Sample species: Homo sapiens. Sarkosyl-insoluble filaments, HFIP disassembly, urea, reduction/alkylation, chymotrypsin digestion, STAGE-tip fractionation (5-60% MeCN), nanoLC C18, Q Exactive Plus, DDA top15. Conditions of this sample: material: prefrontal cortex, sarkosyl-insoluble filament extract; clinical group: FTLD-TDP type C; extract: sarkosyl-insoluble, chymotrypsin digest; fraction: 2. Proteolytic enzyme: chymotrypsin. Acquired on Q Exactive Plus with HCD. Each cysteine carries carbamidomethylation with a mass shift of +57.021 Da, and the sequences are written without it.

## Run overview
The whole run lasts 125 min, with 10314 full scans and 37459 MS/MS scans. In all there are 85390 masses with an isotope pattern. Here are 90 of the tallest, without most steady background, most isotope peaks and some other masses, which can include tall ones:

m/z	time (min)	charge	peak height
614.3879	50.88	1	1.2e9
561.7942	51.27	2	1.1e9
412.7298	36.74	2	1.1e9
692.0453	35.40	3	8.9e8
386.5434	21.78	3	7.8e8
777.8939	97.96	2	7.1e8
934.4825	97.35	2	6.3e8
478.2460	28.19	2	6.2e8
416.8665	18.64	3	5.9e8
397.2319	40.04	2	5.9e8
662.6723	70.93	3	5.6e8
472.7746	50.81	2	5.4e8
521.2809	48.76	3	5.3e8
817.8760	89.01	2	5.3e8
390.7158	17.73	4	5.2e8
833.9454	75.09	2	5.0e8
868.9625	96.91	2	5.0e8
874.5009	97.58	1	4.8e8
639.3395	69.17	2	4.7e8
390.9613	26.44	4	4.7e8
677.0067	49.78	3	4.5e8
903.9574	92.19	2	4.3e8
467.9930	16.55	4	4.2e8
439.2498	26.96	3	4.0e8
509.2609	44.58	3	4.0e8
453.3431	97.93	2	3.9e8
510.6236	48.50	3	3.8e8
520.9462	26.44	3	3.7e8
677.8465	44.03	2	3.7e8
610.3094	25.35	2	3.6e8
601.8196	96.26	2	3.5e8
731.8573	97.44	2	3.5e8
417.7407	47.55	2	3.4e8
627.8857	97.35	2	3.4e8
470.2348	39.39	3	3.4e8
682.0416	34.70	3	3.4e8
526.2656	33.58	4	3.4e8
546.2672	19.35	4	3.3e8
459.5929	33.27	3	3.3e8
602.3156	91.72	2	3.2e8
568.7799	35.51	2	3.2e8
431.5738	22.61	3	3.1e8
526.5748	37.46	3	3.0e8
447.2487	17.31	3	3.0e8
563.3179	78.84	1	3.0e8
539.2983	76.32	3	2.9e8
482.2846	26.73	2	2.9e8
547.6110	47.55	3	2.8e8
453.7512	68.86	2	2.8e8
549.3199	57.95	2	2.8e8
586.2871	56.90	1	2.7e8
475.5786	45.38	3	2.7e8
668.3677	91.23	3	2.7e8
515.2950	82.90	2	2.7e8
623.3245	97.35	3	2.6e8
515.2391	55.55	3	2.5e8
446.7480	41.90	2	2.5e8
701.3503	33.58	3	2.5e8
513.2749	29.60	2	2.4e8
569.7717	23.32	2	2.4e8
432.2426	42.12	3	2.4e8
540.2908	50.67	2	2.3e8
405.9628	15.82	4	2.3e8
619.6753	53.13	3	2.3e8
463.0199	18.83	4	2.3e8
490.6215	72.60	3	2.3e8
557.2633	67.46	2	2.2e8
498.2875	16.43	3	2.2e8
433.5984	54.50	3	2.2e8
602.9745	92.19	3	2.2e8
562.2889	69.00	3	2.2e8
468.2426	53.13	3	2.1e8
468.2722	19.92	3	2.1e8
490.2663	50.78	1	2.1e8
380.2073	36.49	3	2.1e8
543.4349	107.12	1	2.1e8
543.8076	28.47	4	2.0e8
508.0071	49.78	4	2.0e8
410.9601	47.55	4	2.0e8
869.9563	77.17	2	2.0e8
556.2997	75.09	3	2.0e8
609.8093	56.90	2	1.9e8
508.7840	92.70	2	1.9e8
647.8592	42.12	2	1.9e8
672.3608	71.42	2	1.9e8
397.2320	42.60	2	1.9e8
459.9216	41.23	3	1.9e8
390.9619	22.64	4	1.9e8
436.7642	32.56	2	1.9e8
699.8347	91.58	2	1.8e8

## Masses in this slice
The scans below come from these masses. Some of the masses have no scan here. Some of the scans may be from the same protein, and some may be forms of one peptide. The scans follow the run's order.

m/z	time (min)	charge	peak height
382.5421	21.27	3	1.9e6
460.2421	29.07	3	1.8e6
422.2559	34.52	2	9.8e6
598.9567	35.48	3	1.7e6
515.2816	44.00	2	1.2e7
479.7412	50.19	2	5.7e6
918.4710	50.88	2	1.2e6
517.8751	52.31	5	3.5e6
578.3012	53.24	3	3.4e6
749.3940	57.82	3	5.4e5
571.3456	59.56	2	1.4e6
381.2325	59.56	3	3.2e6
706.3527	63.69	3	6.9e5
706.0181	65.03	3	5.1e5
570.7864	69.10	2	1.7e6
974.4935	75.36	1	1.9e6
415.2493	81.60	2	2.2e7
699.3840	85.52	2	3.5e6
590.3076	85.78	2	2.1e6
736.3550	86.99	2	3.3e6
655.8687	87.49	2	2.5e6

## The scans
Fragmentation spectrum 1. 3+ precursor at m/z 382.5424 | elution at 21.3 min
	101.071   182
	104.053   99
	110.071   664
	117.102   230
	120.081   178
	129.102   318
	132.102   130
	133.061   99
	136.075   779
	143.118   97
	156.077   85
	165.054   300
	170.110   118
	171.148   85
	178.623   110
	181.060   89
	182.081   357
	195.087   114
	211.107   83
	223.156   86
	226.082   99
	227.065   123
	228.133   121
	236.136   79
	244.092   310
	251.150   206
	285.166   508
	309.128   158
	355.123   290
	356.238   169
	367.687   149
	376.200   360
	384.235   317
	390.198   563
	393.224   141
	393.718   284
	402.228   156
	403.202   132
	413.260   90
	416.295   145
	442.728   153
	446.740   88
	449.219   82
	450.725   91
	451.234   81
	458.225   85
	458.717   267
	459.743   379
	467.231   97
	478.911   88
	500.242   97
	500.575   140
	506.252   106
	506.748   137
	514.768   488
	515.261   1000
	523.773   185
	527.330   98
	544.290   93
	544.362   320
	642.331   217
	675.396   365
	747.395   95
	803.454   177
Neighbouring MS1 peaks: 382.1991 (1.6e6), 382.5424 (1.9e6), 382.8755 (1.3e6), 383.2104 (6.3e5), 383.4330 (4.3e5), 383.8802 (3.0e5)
Labelled peaks:
m/z 132.102: y(1) +L
m/z 416.295: y(3) +RK
m/z 675.396: y(5) +MQ
m/z 803.454: y(6) +Q
m/z 402.228: y(6)++
m/z 459.743: y(7)++ +D
m/z 523.773: y(8)++ +Q
m/z 228.133: b(2) +VQ
m/z 527.330: y(4)-NH3
m/z 393.718: y(6)-NH3++
m/z 451.234: y(7)-NH3++
m/z 514.768: y(8)-H2O++
m/z 515.261: y(8)-NH3++
m/z 211.107: b(2)-NH3
m/z 413.260: int. QRK
m/z 101.071: imm Q
m/z 104.053: imm M
Call: VQDQMQRKL
Probability: 0.99
Source protein: NudC domain-containing protein 2 (NUDCD2, Q8WVJ2)

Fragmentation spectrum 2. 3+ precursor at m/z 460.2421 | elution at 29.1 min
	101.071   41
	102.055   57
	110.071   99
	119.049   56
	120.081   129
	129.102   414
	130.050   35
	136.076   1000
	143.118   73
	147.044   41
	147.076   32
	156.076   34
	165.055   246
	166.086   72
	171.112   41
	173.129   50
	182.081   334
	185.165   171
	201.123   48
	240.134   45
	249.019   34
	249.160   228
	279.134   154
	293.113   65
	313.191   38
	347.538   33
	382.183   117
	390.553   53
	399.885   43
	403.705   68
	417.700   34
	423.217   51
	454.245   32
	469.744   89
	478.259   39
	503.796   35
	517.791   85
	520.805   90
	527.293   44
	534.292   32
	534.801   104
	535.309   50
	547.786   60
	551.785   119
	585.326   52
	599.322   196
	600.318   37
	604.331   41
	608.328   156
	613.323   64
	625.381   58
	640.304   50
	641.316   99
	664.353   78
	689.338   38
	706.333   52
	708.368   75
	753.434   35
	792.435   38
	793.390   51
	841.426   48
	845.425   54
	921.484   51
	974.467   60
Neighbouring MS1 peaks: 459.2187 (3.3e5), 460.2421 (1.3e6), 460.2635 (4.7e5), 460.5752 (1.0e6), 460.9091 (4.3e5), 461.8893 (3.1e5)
Labelled peaks:
m/z 182.081: y(1) +Y
m/z 708.368: y(6)
m/z 845.425: y(7) +H
m/z 423.217: y(7)++
m/z 974.467: y(8) +E
m/z 551.785: y(9)++ +K
m/z 608.328: y(10)++ +L
m/z 534.292: b(4)
m/z 478.259: b(8)++
m/z 534.801: b(9)++ +L
m/z 599.322: b(10)++ +E
m/z 293.113: y(2)-H2O
m/z 469.744: b(8)-NH3++
m/z 249.160: a(2)
m/z 102.055: imm E
m/z 110.071: imm H
m/z 136.076: imm Y
Call: YLKEHGRALEY
Probability: 0.99
Source protein: G-protein-signaling modulator 1 (GPSM1, Q86YR5)

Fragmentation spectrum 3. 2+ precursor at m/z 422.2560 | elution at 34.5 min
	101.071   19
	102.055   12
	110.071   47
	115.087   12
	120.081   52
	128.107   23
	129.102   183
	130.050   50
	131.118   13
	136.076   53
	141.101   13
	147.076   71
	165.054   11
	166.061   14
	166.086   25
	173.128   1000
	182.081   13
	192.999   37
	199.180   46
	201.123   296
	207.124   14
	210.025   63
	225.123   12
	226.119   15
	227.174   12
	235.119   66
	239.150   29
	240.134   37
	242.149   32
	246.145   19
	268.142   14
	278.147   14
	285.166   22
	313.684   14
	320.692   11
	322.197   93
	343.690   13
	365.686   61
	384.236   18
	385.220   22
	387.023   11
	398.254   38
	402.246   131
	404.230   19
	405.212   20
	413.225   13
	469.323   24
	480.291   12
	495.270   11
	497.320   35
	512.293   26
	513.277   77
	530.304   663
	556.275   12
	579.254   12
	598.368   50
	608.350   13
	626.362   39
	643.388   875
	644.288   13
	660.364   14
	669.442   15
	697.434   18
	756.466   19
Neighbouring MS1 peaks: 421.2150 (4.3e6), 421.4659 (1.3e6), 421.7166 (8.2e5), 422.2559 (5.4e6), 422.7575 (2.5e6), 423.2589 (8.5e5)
Labelled peaks:
m/z 147.076: y(1) +Q
m/z 246.145: y(2) +V
m/z 402.246: y(3) +R
m/z 530.304: y(4) +Q
m/z 643.388: y(5) +I
m/z 322.197: y(5)++
m/z 756.466: y(6) +L
m/z 201.123: b(2) +SL
m/z 598.368: b(5) +IQR
m/z 697.434: b(6) +V
m/z 130.050: y(1)-NH3
m/z 384.236: y(3)-H2O
m/z 385.220: y(3)-NH3
m/z 512.293: y(4)-H2O
m/z 513.277: y(4)-NH3
m/z 626.362: y(5)-NH3
m/z 313.684: y(5)-NH3++
m/z 173.128: a(2)
m/z 669.442: a(6)
m/z 199.180: int. LI-CO
m/z 227.174: int. LI
m/z 242.149: int. IQ
m/z 285.166: int. QR
m/z 398.254: int. IQR
m/z 497.320: int. IQRV
m/z 101.071: imm Q
Call: SLIQRVQ
Probability: 0.98
Source protein: G-protein-signaling modulator 1 (GPSM1, Q86YR5)

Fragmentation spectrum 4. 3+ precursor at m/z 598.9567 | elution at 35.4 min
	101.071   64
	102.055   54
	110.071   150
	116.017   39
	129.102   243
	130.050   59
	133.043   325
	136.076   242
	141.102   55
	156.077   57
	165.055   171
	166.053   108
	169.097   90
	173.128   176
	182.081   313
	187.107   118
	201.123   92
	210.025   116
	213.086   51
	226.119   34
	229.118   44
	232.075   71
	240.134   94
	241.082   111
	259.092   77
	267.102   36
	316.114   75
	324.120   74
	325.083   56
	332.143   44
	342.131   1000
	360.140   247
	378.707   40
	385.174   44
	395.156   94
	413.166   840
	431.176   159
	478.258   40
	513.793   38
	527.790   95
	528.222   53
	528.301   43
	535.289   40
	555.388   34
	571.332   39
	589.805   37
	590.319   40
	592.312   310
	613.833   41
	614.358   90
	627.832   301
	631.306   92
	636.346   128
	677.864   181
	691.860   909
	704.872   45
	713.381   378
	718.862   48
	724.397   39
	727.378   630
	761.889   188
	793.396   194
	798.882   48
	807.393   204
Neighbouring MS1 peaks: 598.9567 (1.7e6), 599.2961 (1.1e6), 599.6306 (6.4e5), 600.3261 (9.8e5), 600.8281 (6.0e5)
Labelled peaks:
m/z 182.081: y(1) +Y
m/z 378.707: b(6)++
m/z 478.258: b(8)++ +QA
m/z 527.790: b(9)++ +V
m/z 592.312: b(10)++ +E
m/z 627.832: b(11)++ +A
m/z 691.860: b(12)++ +Q
m/z 727.378: b(13)++ +A
m/z 807.393: b(14)++ +C
m/z 718.862: b(13)-NH3++
m/z 798.882: b(14)-NH3++
m/z 101.071: imm Q
m/z 102.055: imm E
m/z 133.043: imm C(cam)
m/z 136.076: imm Y
Call: SRQLRDQAVEAQACY
Probability: 0.99
Source protein: G-protein-signaling modulator 1 (GPSM1, Q86YR5)

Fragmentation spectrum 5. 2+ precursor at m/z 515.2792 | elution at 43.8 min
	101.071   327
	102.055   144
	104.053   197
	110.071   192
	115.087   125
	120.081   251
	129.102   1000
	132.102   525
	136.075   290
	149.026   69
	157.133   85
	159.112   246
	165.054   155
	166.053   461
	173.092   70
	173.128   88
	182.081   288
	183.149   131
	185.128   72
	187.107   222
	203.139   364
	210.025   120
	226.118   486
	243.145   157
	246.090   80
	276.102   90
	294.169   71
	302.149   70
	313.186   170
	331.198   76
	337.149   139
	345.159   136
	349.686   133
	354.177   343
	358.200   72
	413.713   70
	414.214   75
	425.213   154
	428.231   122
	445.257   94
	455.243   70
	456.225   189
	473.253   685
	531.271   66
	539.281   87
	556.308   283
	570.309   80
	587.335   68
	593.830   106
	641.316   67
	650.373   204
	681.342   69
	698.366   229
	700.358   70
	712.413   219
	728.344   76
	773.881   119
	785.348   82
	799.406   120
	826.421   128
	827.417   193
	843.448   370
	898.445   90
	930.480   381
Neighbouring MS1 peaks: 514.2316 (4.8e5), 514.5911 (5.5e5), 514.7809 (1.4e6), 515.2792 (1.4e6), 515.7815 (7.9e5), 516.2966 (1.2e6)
Labelled peaks:
m/z 132.102: y(1) +L
m/z 203.139: y(2) +A
m/z 331.198: y(3) +Q
m/z 712.413: y(7)
m/z 843.448: y(8) +M
m/z 930.480: y(9) +S
m/z 187.107: b(2) +VS
m/z 531.271: b(5) +MGR
m/z 827.417: b(8) +PAQ
m/z 414.214: b(8)++
m/z 185.128: y(2)-H2O
m/z 313.186: y(3)-H2O
m/z 826.421: y(8)-NH3
m/z 413.713: y(8)-NH3++
m/z 159.112: a(2)
m/z 276.102: int. SMG
m/z 101.071: imm Q
m/z 104.053: imm M
Call: VSMGRPAQAL
Probability: 0.99
Source protein: G-protein-signaling modulator 1 (GPSM1, Q86YR5)

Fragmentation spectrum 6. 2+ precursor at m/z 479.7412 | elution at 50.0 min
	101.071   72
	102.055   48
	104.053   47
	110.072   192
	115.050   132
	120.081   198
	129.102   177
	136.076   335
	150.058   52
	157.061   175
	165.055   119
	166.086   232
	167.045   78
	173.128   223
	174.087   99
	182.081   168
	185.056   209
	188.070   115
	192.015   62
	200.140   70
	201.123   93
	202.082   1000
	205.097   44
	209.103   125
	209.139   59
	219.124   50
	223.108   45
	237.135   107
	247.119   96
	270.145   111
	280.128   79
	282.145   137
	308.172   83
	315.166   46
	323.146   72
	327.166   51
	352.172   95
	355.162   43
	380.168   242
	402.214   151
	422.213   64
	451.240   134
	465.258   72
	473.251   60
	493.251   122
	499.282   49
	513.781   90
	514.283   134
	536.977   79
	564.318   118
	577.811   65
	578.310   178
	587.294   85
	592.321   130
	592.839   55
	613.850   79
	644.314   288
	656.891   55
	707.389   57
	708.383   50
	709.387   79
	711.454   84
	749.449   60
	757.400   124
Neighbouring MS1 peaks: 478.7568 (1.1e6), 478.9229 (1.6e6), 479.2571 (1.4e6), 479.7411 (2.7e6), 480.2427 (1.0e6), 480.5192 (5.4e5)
Labelled peaks:
m/z 166.086: y(1) +F
m/z 402.214: y(3) +HV
m/z 473.251: y(4) +A
m/z 587.294: y(5) +N
m/z 644.314: y(6) +G
m/z 757.400: y(7) +L
m/z 202.082: b(2) +SN
m/z 315.166: b(3) +L
m/z 185.056: b(2)-NH3
m/z 355.162: b(4)-NH3
m/z 174.087: a(2)
m/z 308.172: int. AHV
m/z 323.146: int. NAH
m/z 380.168: int. GNAH
m/z 422.213: int. NAHV
m/z 110.072: imm H
m/z 120.081: imm F
Call: SNLGNAHVF
Probability: 0.99
Source protein: G-protein-signaling modulator 1 (GPSM1, Q86YR5)

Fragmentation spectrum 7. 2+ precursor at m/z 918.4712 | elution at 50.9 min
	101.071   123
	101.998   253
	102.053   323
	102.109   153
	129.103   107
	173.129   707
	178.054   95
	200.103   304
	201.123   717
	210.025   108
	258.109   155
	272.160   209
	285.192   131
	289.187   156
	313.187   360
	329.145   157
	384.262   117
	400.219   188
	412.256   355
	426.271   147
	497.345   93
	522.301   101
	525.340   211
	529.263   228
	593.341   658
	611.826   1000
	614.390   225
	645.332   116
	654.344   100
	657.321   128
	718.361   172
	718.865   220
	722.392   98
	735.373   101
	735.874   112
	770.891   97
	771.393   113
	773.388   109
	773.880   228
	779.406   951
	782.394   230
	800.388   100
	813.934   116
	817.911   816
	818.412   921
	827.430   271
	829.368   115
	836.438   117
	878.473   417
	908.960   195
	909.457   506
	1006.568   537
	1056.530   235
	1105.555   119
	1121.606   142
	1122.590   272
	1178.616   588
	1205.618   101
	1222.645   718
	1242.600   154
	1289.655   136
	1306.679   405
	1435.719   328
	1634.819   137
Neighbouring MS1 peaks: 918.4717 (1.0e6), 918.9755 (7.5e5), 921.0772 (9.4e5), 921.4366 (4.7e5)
Labelled peaks:
m/z 522.301: y(4)
m/z 593.341: y(5) +A
m/z 722.392: y(6) +E
m/z 779.406: y(7) +G
m/z 878.473: y(8) +V
m/z 1006.568: y(9) +K
m/z 1121.606: y(10) +D
m/z 1178.616: y(11) +G
m/z 1306.679: y(12) +Q
m/z 1435.719: y(13) +E
m/z 718.361: y(13)++
m/z 782.394: y(14)++ +Q
m/z 1634.819: y(15) +A
m/z 817.911: y(15)++
m/z 201.123: b(2) +SI
m/z 272.160: b(3) +A
m/z 400.219: b(4) +Q
m/z 529.263: b(5) +E
m/z 657.321: b(6) +Q
m/z 829.368: b(8) +GD
m/z 1056.530: b(10) +KV
m/z 1242.600: b(12) +GE
m/z 735.373: b(14)++ +AR
m/z 770.891: b(15)++ +A
m/z 827.430: b(16)++ +L
m/z 1289.655: y(12)-NH3
m/z 645.332: y(12)-NH3++
m/z 773.388: y(14)-H2O++
m/z 773.880: y(14)-NH3++
m/z 173.129: a(2)
m/z 908.960: p-H2O++
m/z 909.457: p-NH3++
m/z 200.103: int. AQ
m/z 258.109: int. QE
m/z 285.192: int. KVG
m/z 313.187: int. IAQ
m/z 329.145: int. AQE
m/z 101.071: imm Q
m/z 718.865: y(13)++ 13C
m/z 735.874: b(14)++ 13C
m/z 771.393: b(15)++ 13C
m/z 818.412: y(15)++ 13C
Call: SIAQEQGDKVGEARALY isolated at M+1
Probability: 0.99
Source protein: G-protein-signaling modulator 1 (GPSM1, Q86YR5)

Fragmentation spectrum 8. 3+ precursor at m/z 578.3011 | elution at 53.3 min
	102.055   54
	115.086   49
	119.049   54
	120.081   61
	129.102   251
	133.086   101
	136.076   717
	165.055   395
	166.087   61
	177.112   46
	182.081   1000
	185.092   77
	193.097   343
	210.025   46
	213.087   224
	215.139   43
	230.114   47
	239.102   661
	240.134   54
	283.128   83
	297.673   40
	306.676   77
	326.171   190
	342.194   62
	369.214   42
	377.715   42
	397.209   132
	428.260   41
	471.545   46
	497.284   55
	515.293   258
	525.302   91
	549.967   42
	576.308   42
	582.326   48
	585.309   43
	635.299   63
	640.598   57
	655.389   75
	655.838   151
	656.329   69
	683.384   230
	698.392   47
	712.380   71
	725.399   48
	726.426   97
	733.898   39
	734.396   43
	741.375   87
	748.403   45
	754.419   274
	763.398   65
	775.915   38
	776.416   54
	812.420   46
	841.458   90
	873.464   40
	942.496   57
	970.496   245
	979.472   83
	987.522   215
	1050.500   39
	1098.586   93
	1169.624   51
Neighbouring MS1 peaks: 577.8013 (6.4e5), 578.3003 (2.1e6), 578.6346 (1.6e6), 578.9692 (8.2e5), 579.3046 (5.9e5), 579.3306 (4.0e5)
Labelled peaks:
m/z 182.081: y(1) +Y
m/z 239.102: y(2) +G
m/z 635.299: y(6)
m/z 763.398: y(7) +K
m/z 979.472: y(9) +SE
m/z 1050.500: y(10) +A
m/z 428.260: b(4)
m/z 515.293: b(5) +S
m/z 306.676: b(6)++ +P
m/z 683.384: b(7) +A
m/z 342.194: b(7)++
m/z 754.419: b(8) +A
m/z 377.715: b(8)++
m/z 841.458: b(9) +S
m/z 970.496: b(10) +E
m/z 1098.586: b(11) +K
m/z 655.838: b(13)++ +PD
m/z 712.380: b(14)++ +L
m/z 776.416: b(16)++ +AG
m/z 497.284: b(5)-H2O
m/z 297.673: b(6)-H2O++
m/z 655.389: a(7)
m/z 726.426: a(8)
m/z 942.496: a(10)
m/z 185.092: int. SP
m/z 213.087: int. PD
m/z 215.139: int. LT
m/z 230.114: int. AAS
m/z 240.134: int. PAA
m/z 326.171: int. PDL
m/z 397.209: int. PDLA
m/z 102.055: imm E
m/z 136.076: imm Y
Call: GRLTSPAASEKPDLAGY
Probability: 0.99
Source protein: G-protein-signaling modulator 1 (GPSM1, Q86YR5)

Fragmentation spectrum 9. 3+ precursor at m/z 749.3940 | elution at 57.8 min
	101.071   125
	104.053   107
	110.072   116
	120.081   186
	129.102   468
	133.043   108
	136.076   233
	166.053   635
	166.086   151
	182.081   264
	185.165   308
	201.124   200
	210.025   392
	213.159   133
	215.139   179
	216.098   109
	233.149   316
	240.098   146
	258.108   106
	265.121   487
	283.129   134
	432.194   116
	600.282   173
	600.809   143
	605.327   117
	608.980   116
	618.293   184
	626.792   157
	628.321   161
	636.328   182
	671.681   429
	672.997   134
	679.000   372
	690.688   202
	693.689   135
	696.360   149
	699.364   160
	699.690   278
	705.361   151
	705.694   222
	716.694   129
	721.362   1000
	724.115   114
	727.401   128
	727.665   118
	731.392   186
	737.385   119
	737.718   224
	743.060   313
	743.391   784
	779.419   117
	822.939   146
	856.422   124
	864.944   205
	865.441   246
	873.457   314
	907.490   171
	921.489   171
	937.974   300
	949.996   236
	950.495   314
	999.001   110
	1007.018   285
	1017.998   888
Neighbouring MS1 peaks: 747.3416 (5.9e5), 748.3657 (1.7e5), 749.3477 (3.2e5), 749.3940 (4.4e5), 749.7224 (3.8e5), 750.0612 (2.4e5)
Labelled peaks:
m/z 233.149: y(2) +TL
m/z 727.401: b(7)
m/z 600.809: b(11)++
m/z 636.328: b(12)++ +A
m/z 779.419: b(15)++ +KAS
m/z 864.944: b(17)++ +GN
m/z 921.489: b(18)++ +L
m/z 949.996: b(19)++ +G
m/z 1007.018: b(20)++ +N
m/z 215.139: y(2)-H2O
m/z 856.422: b(17)-NH3++
m/z 743.060: p-H2O+++
m/z 743.391: p-NH3+++
m/z 216.098: int. ASG
m/z 240.098: int. GEA-H2O
m/z 258.108: int. GEA
m/z 104.053: imm M
m/z 865.441: b(17)++ 13C
m/z 950.495: b(19)++ 13C
Call: LARTIGDRMGEAKASGNLGNTL isolated at M+1
Probability: 0.90
Source protein: G-protein-signaling modulator 1 (GPSM1, Q86YR5)

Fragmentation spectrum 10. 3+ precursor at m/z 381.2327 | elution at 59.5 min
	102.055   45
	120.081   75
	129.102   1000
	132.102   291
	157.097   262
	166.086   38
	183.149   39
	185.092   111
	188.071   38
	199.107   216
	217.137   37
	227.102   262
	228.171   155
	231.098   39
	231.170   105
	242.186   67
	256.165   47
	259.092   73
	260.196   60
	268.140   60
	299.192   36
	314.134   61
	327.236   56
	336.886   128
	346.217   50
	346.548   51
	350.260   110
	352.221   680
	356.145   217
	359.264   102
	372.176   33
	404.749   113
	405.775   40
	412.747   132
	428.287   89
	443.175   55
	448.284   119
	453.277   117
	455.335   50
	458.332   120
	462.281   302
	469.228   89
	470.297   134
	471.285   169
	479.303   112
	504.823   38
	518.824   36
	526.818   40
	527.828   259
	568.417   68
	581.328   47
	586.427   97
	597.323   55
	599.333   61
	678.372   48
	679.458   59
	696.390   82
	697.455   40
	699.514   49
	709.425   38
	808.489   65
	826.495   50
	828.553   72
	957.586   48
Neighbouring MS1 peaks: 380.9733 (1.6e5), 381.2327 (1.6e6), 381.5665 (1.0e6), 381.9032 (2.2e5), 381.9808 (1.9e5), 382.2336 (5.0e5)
Labelled peaks:
m/z 132.102: y(1) +L
m/z 231.170: y(2) +V
m/z 359.264: y(3) +K
m/z 458.332: y(4) +V
m/z 586.427: y(5) +K
m/z 699.514: y(6) +L
m/z 350.260: y(6)++
m/z 828.553: y(7) +E
m/z 479.303: y(8)++ +E
m/z 527.828: y(9)++ +P
m/z 352.221: y(9)+++
m/z 185.092: b(2) +SP
m/z 314.134: b(3) +E
m/z 443.175: b(4) +E
m/z 405.775: y(7)-H2O++
m/z 470.297: y(8)-H2O++
m/z 518.824: y(9)-H2O++
m/z 157.097: a(2)
m/z 327.236: int. VKV
m/z 356.145: int. PEE
m/z 372.176: int. EEL
m/z 455.335: int. KVKV
m/z 469.228: int. PEEL
m/z 597.323: int. PEELK
m/z 696.390: int. PEELKV
m/z 102.055: imm E
Call: SPEELKVKVL
Probability: 0.99
Source protein: Alpha-crystallin B chain (CRYAB, P02511)

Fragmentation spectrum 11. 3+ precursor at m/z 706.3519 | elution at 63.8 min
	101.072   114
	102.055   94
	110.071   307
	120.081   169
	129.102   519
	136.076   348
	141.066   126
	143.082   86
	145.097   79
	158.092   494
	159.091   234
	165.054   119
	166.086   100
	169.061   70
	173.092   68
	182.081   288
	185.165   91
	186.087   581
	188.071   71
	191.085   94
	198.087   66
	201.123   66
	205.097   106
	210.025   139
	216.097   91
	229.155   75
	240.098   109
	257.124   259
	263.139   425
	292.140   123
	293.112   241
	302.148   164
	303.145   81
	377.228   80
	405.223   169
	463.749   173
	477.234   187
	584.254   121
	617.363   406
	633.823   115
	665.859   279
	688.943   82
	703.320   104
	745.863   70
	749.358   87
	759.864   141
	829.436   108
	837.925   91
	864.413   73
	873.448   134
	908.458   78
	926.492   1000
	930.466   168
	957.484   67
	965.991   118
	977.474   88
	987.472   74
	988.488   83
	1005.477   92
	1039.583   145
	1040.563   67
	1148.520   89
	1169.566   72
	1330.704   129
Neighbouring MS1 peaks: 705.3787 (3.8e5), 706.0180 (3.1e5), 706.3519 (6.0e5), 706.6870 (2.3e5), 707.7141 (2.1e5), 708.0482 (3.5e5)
Labelled peaks:
m/z 617.363: y(5)
m/z 829.436: y(7) +PD
m/z 926.492: y(8) +P
m/z 463.749: y(8)++
m/z 1039.583: y(9) +L
m/z 1330.704: y(12) +PGH
m/z 665.859: y(12)++
m/z 837.925: y(15)++ +TQD
m/z 873.448: y(16)++ +A
m/z 930.466: y(17)++ +N
m/z 965.991: y(18)++ +A
m/z 186.087: b(2) +NA
m/z 257.124: b(3) +A
m/z 957.484: y(18)-NH3++
m/z 169.061: b(2)-NH3
m/z 240.098: b(3)-NH3
m/z 158.092: a(2)
m/z 143.082: int. AA
m/z 145.097: int. AT-CO
m/z 173.092: int. AT
m/z 292.140: int. PGH
m/z 405.223: int. PGHL
m/z 101.072: imm Q
m/z 102.055: imm E
m/z 110.071: imm H
Call: NAANATQDPGHLPPDVRETL isolated at M+1
Probability: 0.90
Source protein: G-protein-signaling modulator 1 (GPSM1, Q86YR5)

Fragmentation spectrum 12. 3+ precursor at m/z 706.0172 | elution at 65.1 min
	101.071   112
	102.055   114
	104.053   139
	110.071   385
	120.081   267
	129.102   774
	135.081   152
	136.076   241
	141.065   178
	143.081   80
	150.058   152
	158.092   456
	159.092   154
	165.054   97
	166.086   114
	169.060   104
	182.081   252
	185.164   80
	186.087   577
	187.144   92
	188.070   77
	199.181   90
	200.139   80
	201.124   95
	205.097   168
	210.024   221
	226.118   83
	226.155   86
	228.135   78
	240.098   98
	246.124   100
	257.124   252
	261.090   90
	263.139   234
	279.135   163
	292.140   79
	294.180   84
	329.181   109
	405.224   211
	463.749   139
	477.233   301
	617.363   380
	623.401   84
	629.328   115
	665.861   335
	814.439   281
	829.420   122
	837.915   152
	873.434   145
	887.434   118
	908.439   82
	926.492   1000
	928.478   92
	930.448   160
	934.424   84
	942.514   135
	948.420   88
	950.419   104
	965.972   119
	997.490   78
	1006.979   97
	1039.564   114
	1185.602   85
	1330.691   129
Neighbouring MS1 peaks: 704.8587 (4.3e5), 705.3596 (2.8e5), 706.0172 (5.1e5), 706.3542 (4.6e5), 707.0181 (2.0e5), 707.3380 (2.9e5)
Labelled peaks:
m/z 617.363: y(5)
m/z 926.492: y(8) +PPD
m/z 463.749: y(8)++
m/z 1039.564: y(9) +L
m/z 1330.691: y(12) +PGH
m/z 665.861: y(12)++
m/z 837.915: y(15)++ +TQD
m/z 873.434: y(16)++ +A
m/z 930.448: y(17)++ +N
m/z 965.972: y(18)++ +A
m/z 186.087: b(2) +NA
m/z 257.124: b(3) +A
m/z 829.420: y(15)-NH3++
m/z 169.060: b(2)-NH3
m/z 240.098: b(3)-NH3
m/z 158.092: a(2)
m/z 143.081: int. AA
m/z 292.140: int. PGH
m/z 405.224: int. PGHL
m/z 101.071: imm Q
m/z 102.055: imm E
m/z 110.071: imm H
Call: NAANATQDPGHLPPDVRETL
Probability: 0.90
Source protein: G-protein-signaling modulator 1 (GPSM1, Q86YR5)

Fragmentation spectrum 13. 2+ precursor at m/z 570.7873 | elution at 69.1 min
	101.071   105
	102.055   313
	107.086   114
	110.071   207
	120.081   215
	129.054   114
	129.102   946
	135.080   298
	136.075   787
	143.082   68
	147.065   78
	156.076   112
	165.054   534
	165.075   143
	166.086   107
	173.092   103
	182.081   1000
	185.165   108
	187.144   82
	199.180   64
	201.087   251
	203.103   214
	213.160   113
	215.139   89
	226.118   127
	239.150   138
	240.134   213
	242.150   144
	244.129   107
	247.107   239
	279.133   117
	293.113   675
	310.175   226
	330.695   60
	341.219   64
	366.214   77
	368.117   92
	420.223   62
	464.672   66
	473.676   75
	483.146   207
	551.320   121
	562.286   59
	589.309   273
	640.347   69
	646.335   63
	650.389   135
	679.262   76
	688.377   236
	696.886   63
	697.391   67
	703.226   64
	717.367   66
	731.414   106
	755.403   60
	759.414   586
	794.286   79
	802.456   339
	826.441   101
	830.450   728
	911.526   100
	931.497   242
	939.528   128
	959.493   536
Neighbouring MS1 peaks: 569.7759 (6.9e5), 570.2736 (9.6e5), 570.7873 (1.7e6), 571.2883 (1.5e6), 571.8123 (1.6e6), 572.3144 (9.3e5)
Labelled peaks:
m/z 182.081: y(1) +Y
m/z 589.309: b(5)
m/z 688.377: b(6) +V
m/z 759.414: b(7) +A
m/z 830.450: b(8) +A
m/z 959.493: b(9) +E
m/z 293.113: y(2)-H2O
m/z 731.414: a(7)
m/z 802.456: a(8)
m/z 931.497: a(9)
m/z 242.150: int. VAA
m/z 102.055: imm E
m/z 120.081: imm F
m/z 136.075: imm Y
Call: LGRFDVAAEY
Probability: 0.95
Source protein: G-protein-signaling modulator 1 (GPSM1, Q86YR5)

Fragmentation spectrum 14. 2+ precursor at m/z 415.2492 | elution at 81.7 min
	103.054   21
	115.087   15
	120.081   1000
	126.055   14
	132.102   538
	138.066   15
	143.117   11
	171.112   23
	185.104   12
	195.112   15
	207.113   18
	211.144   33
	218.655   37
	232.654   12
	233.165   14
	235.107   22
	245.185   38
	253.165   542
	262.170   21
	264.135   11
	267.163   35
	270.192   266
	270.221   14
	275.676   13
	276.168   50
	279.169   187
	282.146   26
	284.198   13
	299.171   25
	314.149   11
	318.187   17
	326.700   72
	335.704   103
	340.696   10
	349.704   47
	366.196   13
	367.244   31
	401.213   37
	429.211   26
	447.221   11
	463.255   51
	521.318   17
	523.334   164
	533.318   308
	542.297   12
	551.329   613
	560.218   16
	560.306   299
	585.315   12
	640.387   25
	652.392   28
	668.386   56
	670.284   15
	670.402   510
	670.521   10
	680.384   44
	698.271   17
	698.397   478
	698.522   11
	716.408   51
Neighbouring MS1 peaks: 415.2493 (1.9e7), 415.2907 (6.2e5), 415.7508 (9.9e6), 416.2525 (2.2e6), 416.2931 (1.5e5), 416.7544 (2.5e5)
Labelled peaks:
m/z 132.102: y(1) +L
m/z 279.169: y(2) +F
m/z 463.255: y(4) +PS
m/z 560.306: y(5) +P
m/z 716.408: y(6) +R
m/z 270.192: b(2) +LR
m/z 367.244: b(3) +P
m/z 232.654: b(4)++ +P
m/z 551.329: b(5) +S
m/z 276.168: b(5)++
m/z 698.397: b(6) +F
m/z 349.704: b(6)++
m/z 542.297: y(5)-H2O
m/z 253.165: b(2)-NH3
m/z 533.318: b(5)-H2O
m/z 267.163: b(5)-H2O++
m/z 680.384: b(6)-H2O
m/z 340.696: b(6)-H2O++
m/z 523.334: a(5)
m/z 670.402: a(6)
m/z 195.112: int. PP
m/z 207.113: int. SF-CO
m/z 235.107: int. SF
m/z 264.135: int. PPS-H2O
m/z 282.146: int. PPS
m/z 429.211: int. PPSF
m/z 120.081: imm F
Call: LRPPSFL
Probability: 0.95
Source protein: Alpha-crystallin B chain (CRYAB, P02511)

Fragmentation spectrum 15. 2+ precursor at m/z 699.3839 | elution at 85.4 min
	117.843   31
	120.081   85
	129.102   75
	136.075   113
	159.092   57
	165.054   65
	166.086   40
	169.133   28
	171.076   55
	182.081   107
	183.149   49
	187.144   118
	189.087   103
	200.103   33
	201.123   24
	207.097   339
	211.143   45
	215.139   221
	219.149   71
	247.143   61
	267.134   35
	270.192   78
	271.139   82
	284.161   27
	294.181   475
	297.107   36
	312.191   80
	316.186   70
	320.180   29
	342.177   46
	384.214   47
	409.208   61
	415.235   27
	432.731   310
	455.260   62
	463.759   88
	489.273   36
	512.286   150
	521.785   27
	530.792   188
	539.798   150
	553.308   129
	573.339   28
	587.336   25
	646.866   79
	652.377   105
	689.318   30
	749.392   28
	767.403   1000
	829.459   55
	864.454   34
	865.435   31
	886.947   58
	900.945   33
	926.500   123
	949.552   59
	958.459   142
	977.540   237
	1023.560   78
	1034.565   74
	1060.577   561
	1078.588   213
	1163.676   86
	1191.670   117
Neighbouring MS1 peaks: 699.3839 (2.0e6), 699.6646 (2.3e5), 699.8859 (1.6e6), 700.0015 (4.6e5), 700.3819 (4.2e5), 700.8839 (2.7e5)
Labelled peaks:
m/z 207.097: y(2) +TS
m/z 320.180: y(3) +I
m/z 270.192: b(2) +RI
m/z 553.308: b(5) +PAD
m/z 652.377: b(6) +V
m/z 767.403: b(7) +D
m/z 864.454: b(8) +P
m/z 432.731: b(8)++
m/z 977.540: b(9) +L
m/z 489.273: b(9)++
m/z 1078.588: b(10) +T
m/z 539.798: b(10)++
m/z 1191.670: b(11) +I
m/z 646.866: b(12)++ +T
m/z 189.087: y(2)-H2O
m/z 749.392: b(7)-H2O
m/z 1060.577: b(10)-H2O
m/z 530.792: b(10)-H2O++
m/z 587.336: b(11)-H2O++
m/z 1163.676: a(11)
m/z 183.149: int. IP-CO
m/z 187.144: int. LT-CO
m/z 211.143: int. IP
m/z 215.139: int. LT
m/z 294.181: int. PLT-H2O
m/z 312.191: int. PLT
m/z 316.186: int. TIT
Call: RIPADVDPLTITS
Probability: 0.99
Source protein: Alpha-crystallin B chain (CRYAB, P02511)

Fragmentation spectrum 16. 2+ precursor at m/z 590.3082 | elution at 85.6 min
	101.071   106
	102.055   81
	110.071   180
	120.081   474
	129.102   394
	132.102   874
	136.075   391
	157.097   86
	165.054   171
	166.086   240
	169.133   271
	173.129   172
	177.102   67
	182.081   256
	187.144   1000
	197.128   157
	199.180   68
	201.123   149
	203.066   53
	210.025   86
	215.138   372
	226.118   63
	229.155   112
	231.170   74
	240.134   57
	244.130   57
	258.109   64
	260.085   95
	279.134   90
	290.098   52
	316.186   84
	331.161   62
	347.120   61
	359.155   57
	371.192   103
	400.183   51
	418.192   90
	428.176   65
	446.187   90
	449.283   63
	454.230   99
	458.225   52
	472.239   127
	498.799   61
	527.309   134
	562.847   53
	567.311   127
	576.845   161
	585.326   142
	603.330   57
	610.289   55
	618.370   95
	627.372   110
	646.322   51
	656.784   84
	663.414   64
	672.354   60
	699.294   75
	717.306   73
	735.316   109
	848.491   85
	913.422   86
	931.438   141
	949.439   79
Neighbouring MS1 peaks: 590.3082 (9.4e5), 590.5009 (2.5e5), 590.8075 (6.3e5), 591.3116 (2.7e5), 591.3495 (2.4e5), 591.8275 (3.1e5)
Labelled peaks:
m/z 132.102: y(1) +L
m/z 231.170: y(2) +V
m/z 215.138: b(2) +TI
m/z 316.186: b(3) +T
m/z 603.330: b(6) +SSL
m/z 949.439: b(10)
m/z 197.128: b(2)-H2O
m/z 472.239: b(5)-H2O
m/z 585.326: b(6)-H2O
m/z 672.354: b(7)-H2O
m/z 931.438: b(10)-H2O
m/z 187.144: a(2)
m/z 260.085: int. SDG
m/z 290.098: int. SSD
m/z 347.120: int. SSDG
m/z 359.155: int. SDGV
Call: TITSSLSSDGVL
Probability: 0.90
Source protein: Alpha-crystallin B chain (CRYAB, P02511)

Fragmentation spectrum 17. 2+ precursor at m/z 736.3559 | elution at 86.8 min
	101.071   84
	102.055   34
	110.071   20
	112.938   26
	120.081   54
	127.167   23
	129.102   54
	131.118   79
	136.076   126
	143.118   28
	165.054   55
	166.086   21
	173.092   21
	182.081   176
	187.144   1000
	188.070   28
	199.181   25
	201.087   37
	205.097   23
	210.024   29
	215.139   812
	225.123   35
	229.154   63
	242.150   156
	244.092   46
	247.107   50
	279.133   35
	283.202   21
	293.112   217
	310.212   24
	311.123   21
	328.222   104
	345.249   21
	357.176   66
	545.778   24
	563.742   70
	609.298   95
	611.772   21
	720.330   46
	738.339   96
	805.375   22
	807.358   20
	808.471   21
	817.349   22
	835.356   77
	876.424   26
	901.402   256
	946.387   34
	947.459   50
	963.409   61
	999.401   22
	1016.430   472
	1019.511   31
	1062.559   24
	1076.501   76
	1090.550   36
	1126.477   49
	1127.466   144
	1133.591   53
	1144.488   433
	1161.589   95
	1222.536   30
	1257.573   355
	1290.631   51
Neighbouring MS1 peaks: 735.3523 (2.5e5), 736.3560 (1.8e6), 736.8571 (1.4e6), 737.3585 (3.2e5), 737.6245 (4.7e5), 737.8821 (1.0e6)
Labelled peaks:
m/z 182.081: y(1) +Y
m/z 311.123: y(2) +E
m/z 609.298: y(5) +RAA
m/z 738.339: y(6) +E
m/z 901.402: y(7) +Y
m/z 1016.430: y(8) +D
m/z 1144.488: y(9) +Q
m/z 1257.573: y(10) +L
m/z 215.139: b(2) +TL
m/z 328.222: b(3) +L
m/z 1019.511: b(8)
m/z 1090.550: b(9) +A
m/z 545.778: b(9)++
m/z 1161.589: b(10) +A
m/z 1290.631: b(11) +E
m/z 293.112: y(2)-H2O
m/z 720.330: y(6)-H2O
m/z 999.401: y(8)-NH3
m/z 1126.477: y(9)-H2O
m/z 1127.466: y(9)-NH3
m/z 563.742: y(9)-H2O++
m/z 310.212: b(3)-H2O
m/z 187.144: a(2)
m/z 1062.559: a(9)
m/z 1133.591: a(10)
m/z 173.092: int. AE-CO
m/z 201.087: int. AE
m/z 242.150: int. LQ
m/z 244.092: int. QD
m/z 357.176: int. LQD
m/z 101.071: imm Q
m/z 102.055: imm E
m/z 136.076: imm Y
Call: TLLQDYERAAEY
Probability: 0.99
Source protein: G-protein-signaling modulator 1 (GPSM1, Q86YR5)

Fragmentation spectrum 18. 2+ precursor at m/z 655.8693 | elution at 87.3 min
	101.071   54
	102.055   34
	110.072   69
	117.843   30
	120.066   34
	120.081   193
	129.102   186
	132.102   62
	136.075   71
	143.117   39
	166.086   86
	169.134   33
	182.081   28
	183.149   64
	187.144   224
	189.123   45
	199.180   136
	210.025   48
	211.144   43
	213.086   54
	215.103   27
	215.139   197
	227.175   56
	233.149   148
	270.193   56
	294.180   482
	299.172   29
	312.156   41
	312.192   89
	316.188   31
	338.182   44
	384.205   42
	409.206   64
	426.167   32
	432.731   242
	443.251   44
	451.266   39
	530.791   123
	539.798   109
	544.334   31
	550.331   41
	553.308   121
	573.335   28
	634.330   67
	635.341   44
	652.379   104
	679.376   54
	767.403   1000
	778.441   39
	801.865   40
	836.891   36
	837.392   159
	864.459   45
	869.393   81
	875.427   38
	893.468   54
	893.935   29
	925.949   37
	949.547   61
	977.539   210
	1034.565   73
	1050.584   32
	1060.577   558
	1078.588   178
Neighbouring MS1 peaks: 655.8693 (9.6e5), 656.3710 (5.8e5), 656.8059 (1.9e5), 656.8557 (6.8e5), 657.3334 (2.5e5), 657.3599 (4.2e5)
Relative to scan 15, the neutral mass is about 87.03 Da lighter. Shared peaks include that scan's b(5), b(6), b(7), b(8), b(8)++, b(9), b(10) and b(10)++. Shifted by that mass: scan 15's y(2) to 120.066 (y(1) here), y(3) to 233.149 (y(2) here).
Labelled peaks:
m/z 120.066: y(1) +T
m/z 233.149: y(2) +I
m/z 544.334: y(5) +PLT
m/z 270.193: b(2) +RI
m/z 553.308: b(5) +PAD
m/z 652.379: b(6) +V
m/z 767.403: b(7) +D
m/z 384.205: b(7)++
m/z 864.459: b(8) +P
m/z 432.731: b(8)++
m/z 977.539: b(9) +L
m/z 1078.588: b(10) +T
m/z 539.798: b(10)++
m/z 102.055: y(1)-H2O
m/z 215.139: y(2)-H2O
m/z 316.188: y(3)-H2O
m/z 1060.577: b(10)-H2O
m/z 530.791: b(10)-H2O++
m/z 949.547: a(9)
m/z 183.149: int. IP-CO
m/z 211.144: int. IP
m/z 213.086: int. DP
m/z 215.103: int. DV
m/z 294.180: int. PLT-H2O
m/z 312.156: int. VDP
m/z 312.192: int. PLT
Call: RIPADVDPLTIT
Probability: 0.99
Source protein: Alpha-crystallin B chain (CRYAB, P02511)

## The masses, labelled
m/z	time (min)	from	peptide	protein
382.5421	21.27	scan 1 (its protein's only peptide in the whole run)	VQDQMQRKL	NUDCD2 (rests on one peptide)
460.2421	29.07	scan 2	YLKEHGRALEY	GPSM1
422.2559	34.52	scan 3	SLIQRVQ	GPSM1
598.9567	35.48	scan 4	SRQLRDQAVEAQACY	GPSM1
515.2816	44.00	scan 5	VSMGRPAQAL	GPSM1
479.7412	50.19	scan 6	SNLGNAHVF	GPSM1
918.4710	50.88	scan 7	SIAQEQGDKVGEARALY isolated at M+1	GPSM1
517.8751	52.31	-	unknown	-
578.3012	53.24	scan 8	GRLTSPAASEKPDLAGY	GPSM1
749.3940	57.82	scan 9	LARTIGDRMGEAKASGNLGNTL isolated at M+1	GPSM1
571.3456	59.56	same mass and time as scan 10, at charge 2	SPEELKVKVL	CRYAB
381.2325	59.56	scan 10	SPEELKVKVL	CRYAB
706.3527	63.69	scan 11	NAANATQDPGHLPPDVRETL isolated at M+1	GPSM1
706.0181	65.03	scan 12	NAANATQDPGHLPPDVRETL	GPSM1
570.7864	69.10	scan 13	LGRFDVAAEY	GPSM1
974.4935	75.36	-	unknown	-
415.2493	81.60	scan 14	LRPPSFL	CRYAB
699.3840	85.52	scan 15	RIPADVDPLTITS	CRYAB
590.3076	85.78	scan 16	TITSSLSSDGVL	CRYAB
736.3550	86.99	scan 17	TLLQDYERAAEY	GPSM1
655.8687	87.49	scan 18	RIPADVDPLTIT	CRYAB

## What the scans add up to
- Scans 2, 3, 4, 5, 6, 7, 8, 9, 11, 12, 13 and 17: 11 peptides of G-protein-signaling modulator 1 (GPSM1, Q86YR5). These scans cover residues 78-88, 95-116, 134-150, 166-185, 253-271, 279-293, 300-311, 340-349, 383-399 and 635-641 of its 675 residues.
- Scans 10, 14, 15, 16 and 18: 5 peptides of Alpha-crystallin B chain (CRYAB, P02511). These scans cover residues 49-55, 85-94 and 123-143 of its 175 residues.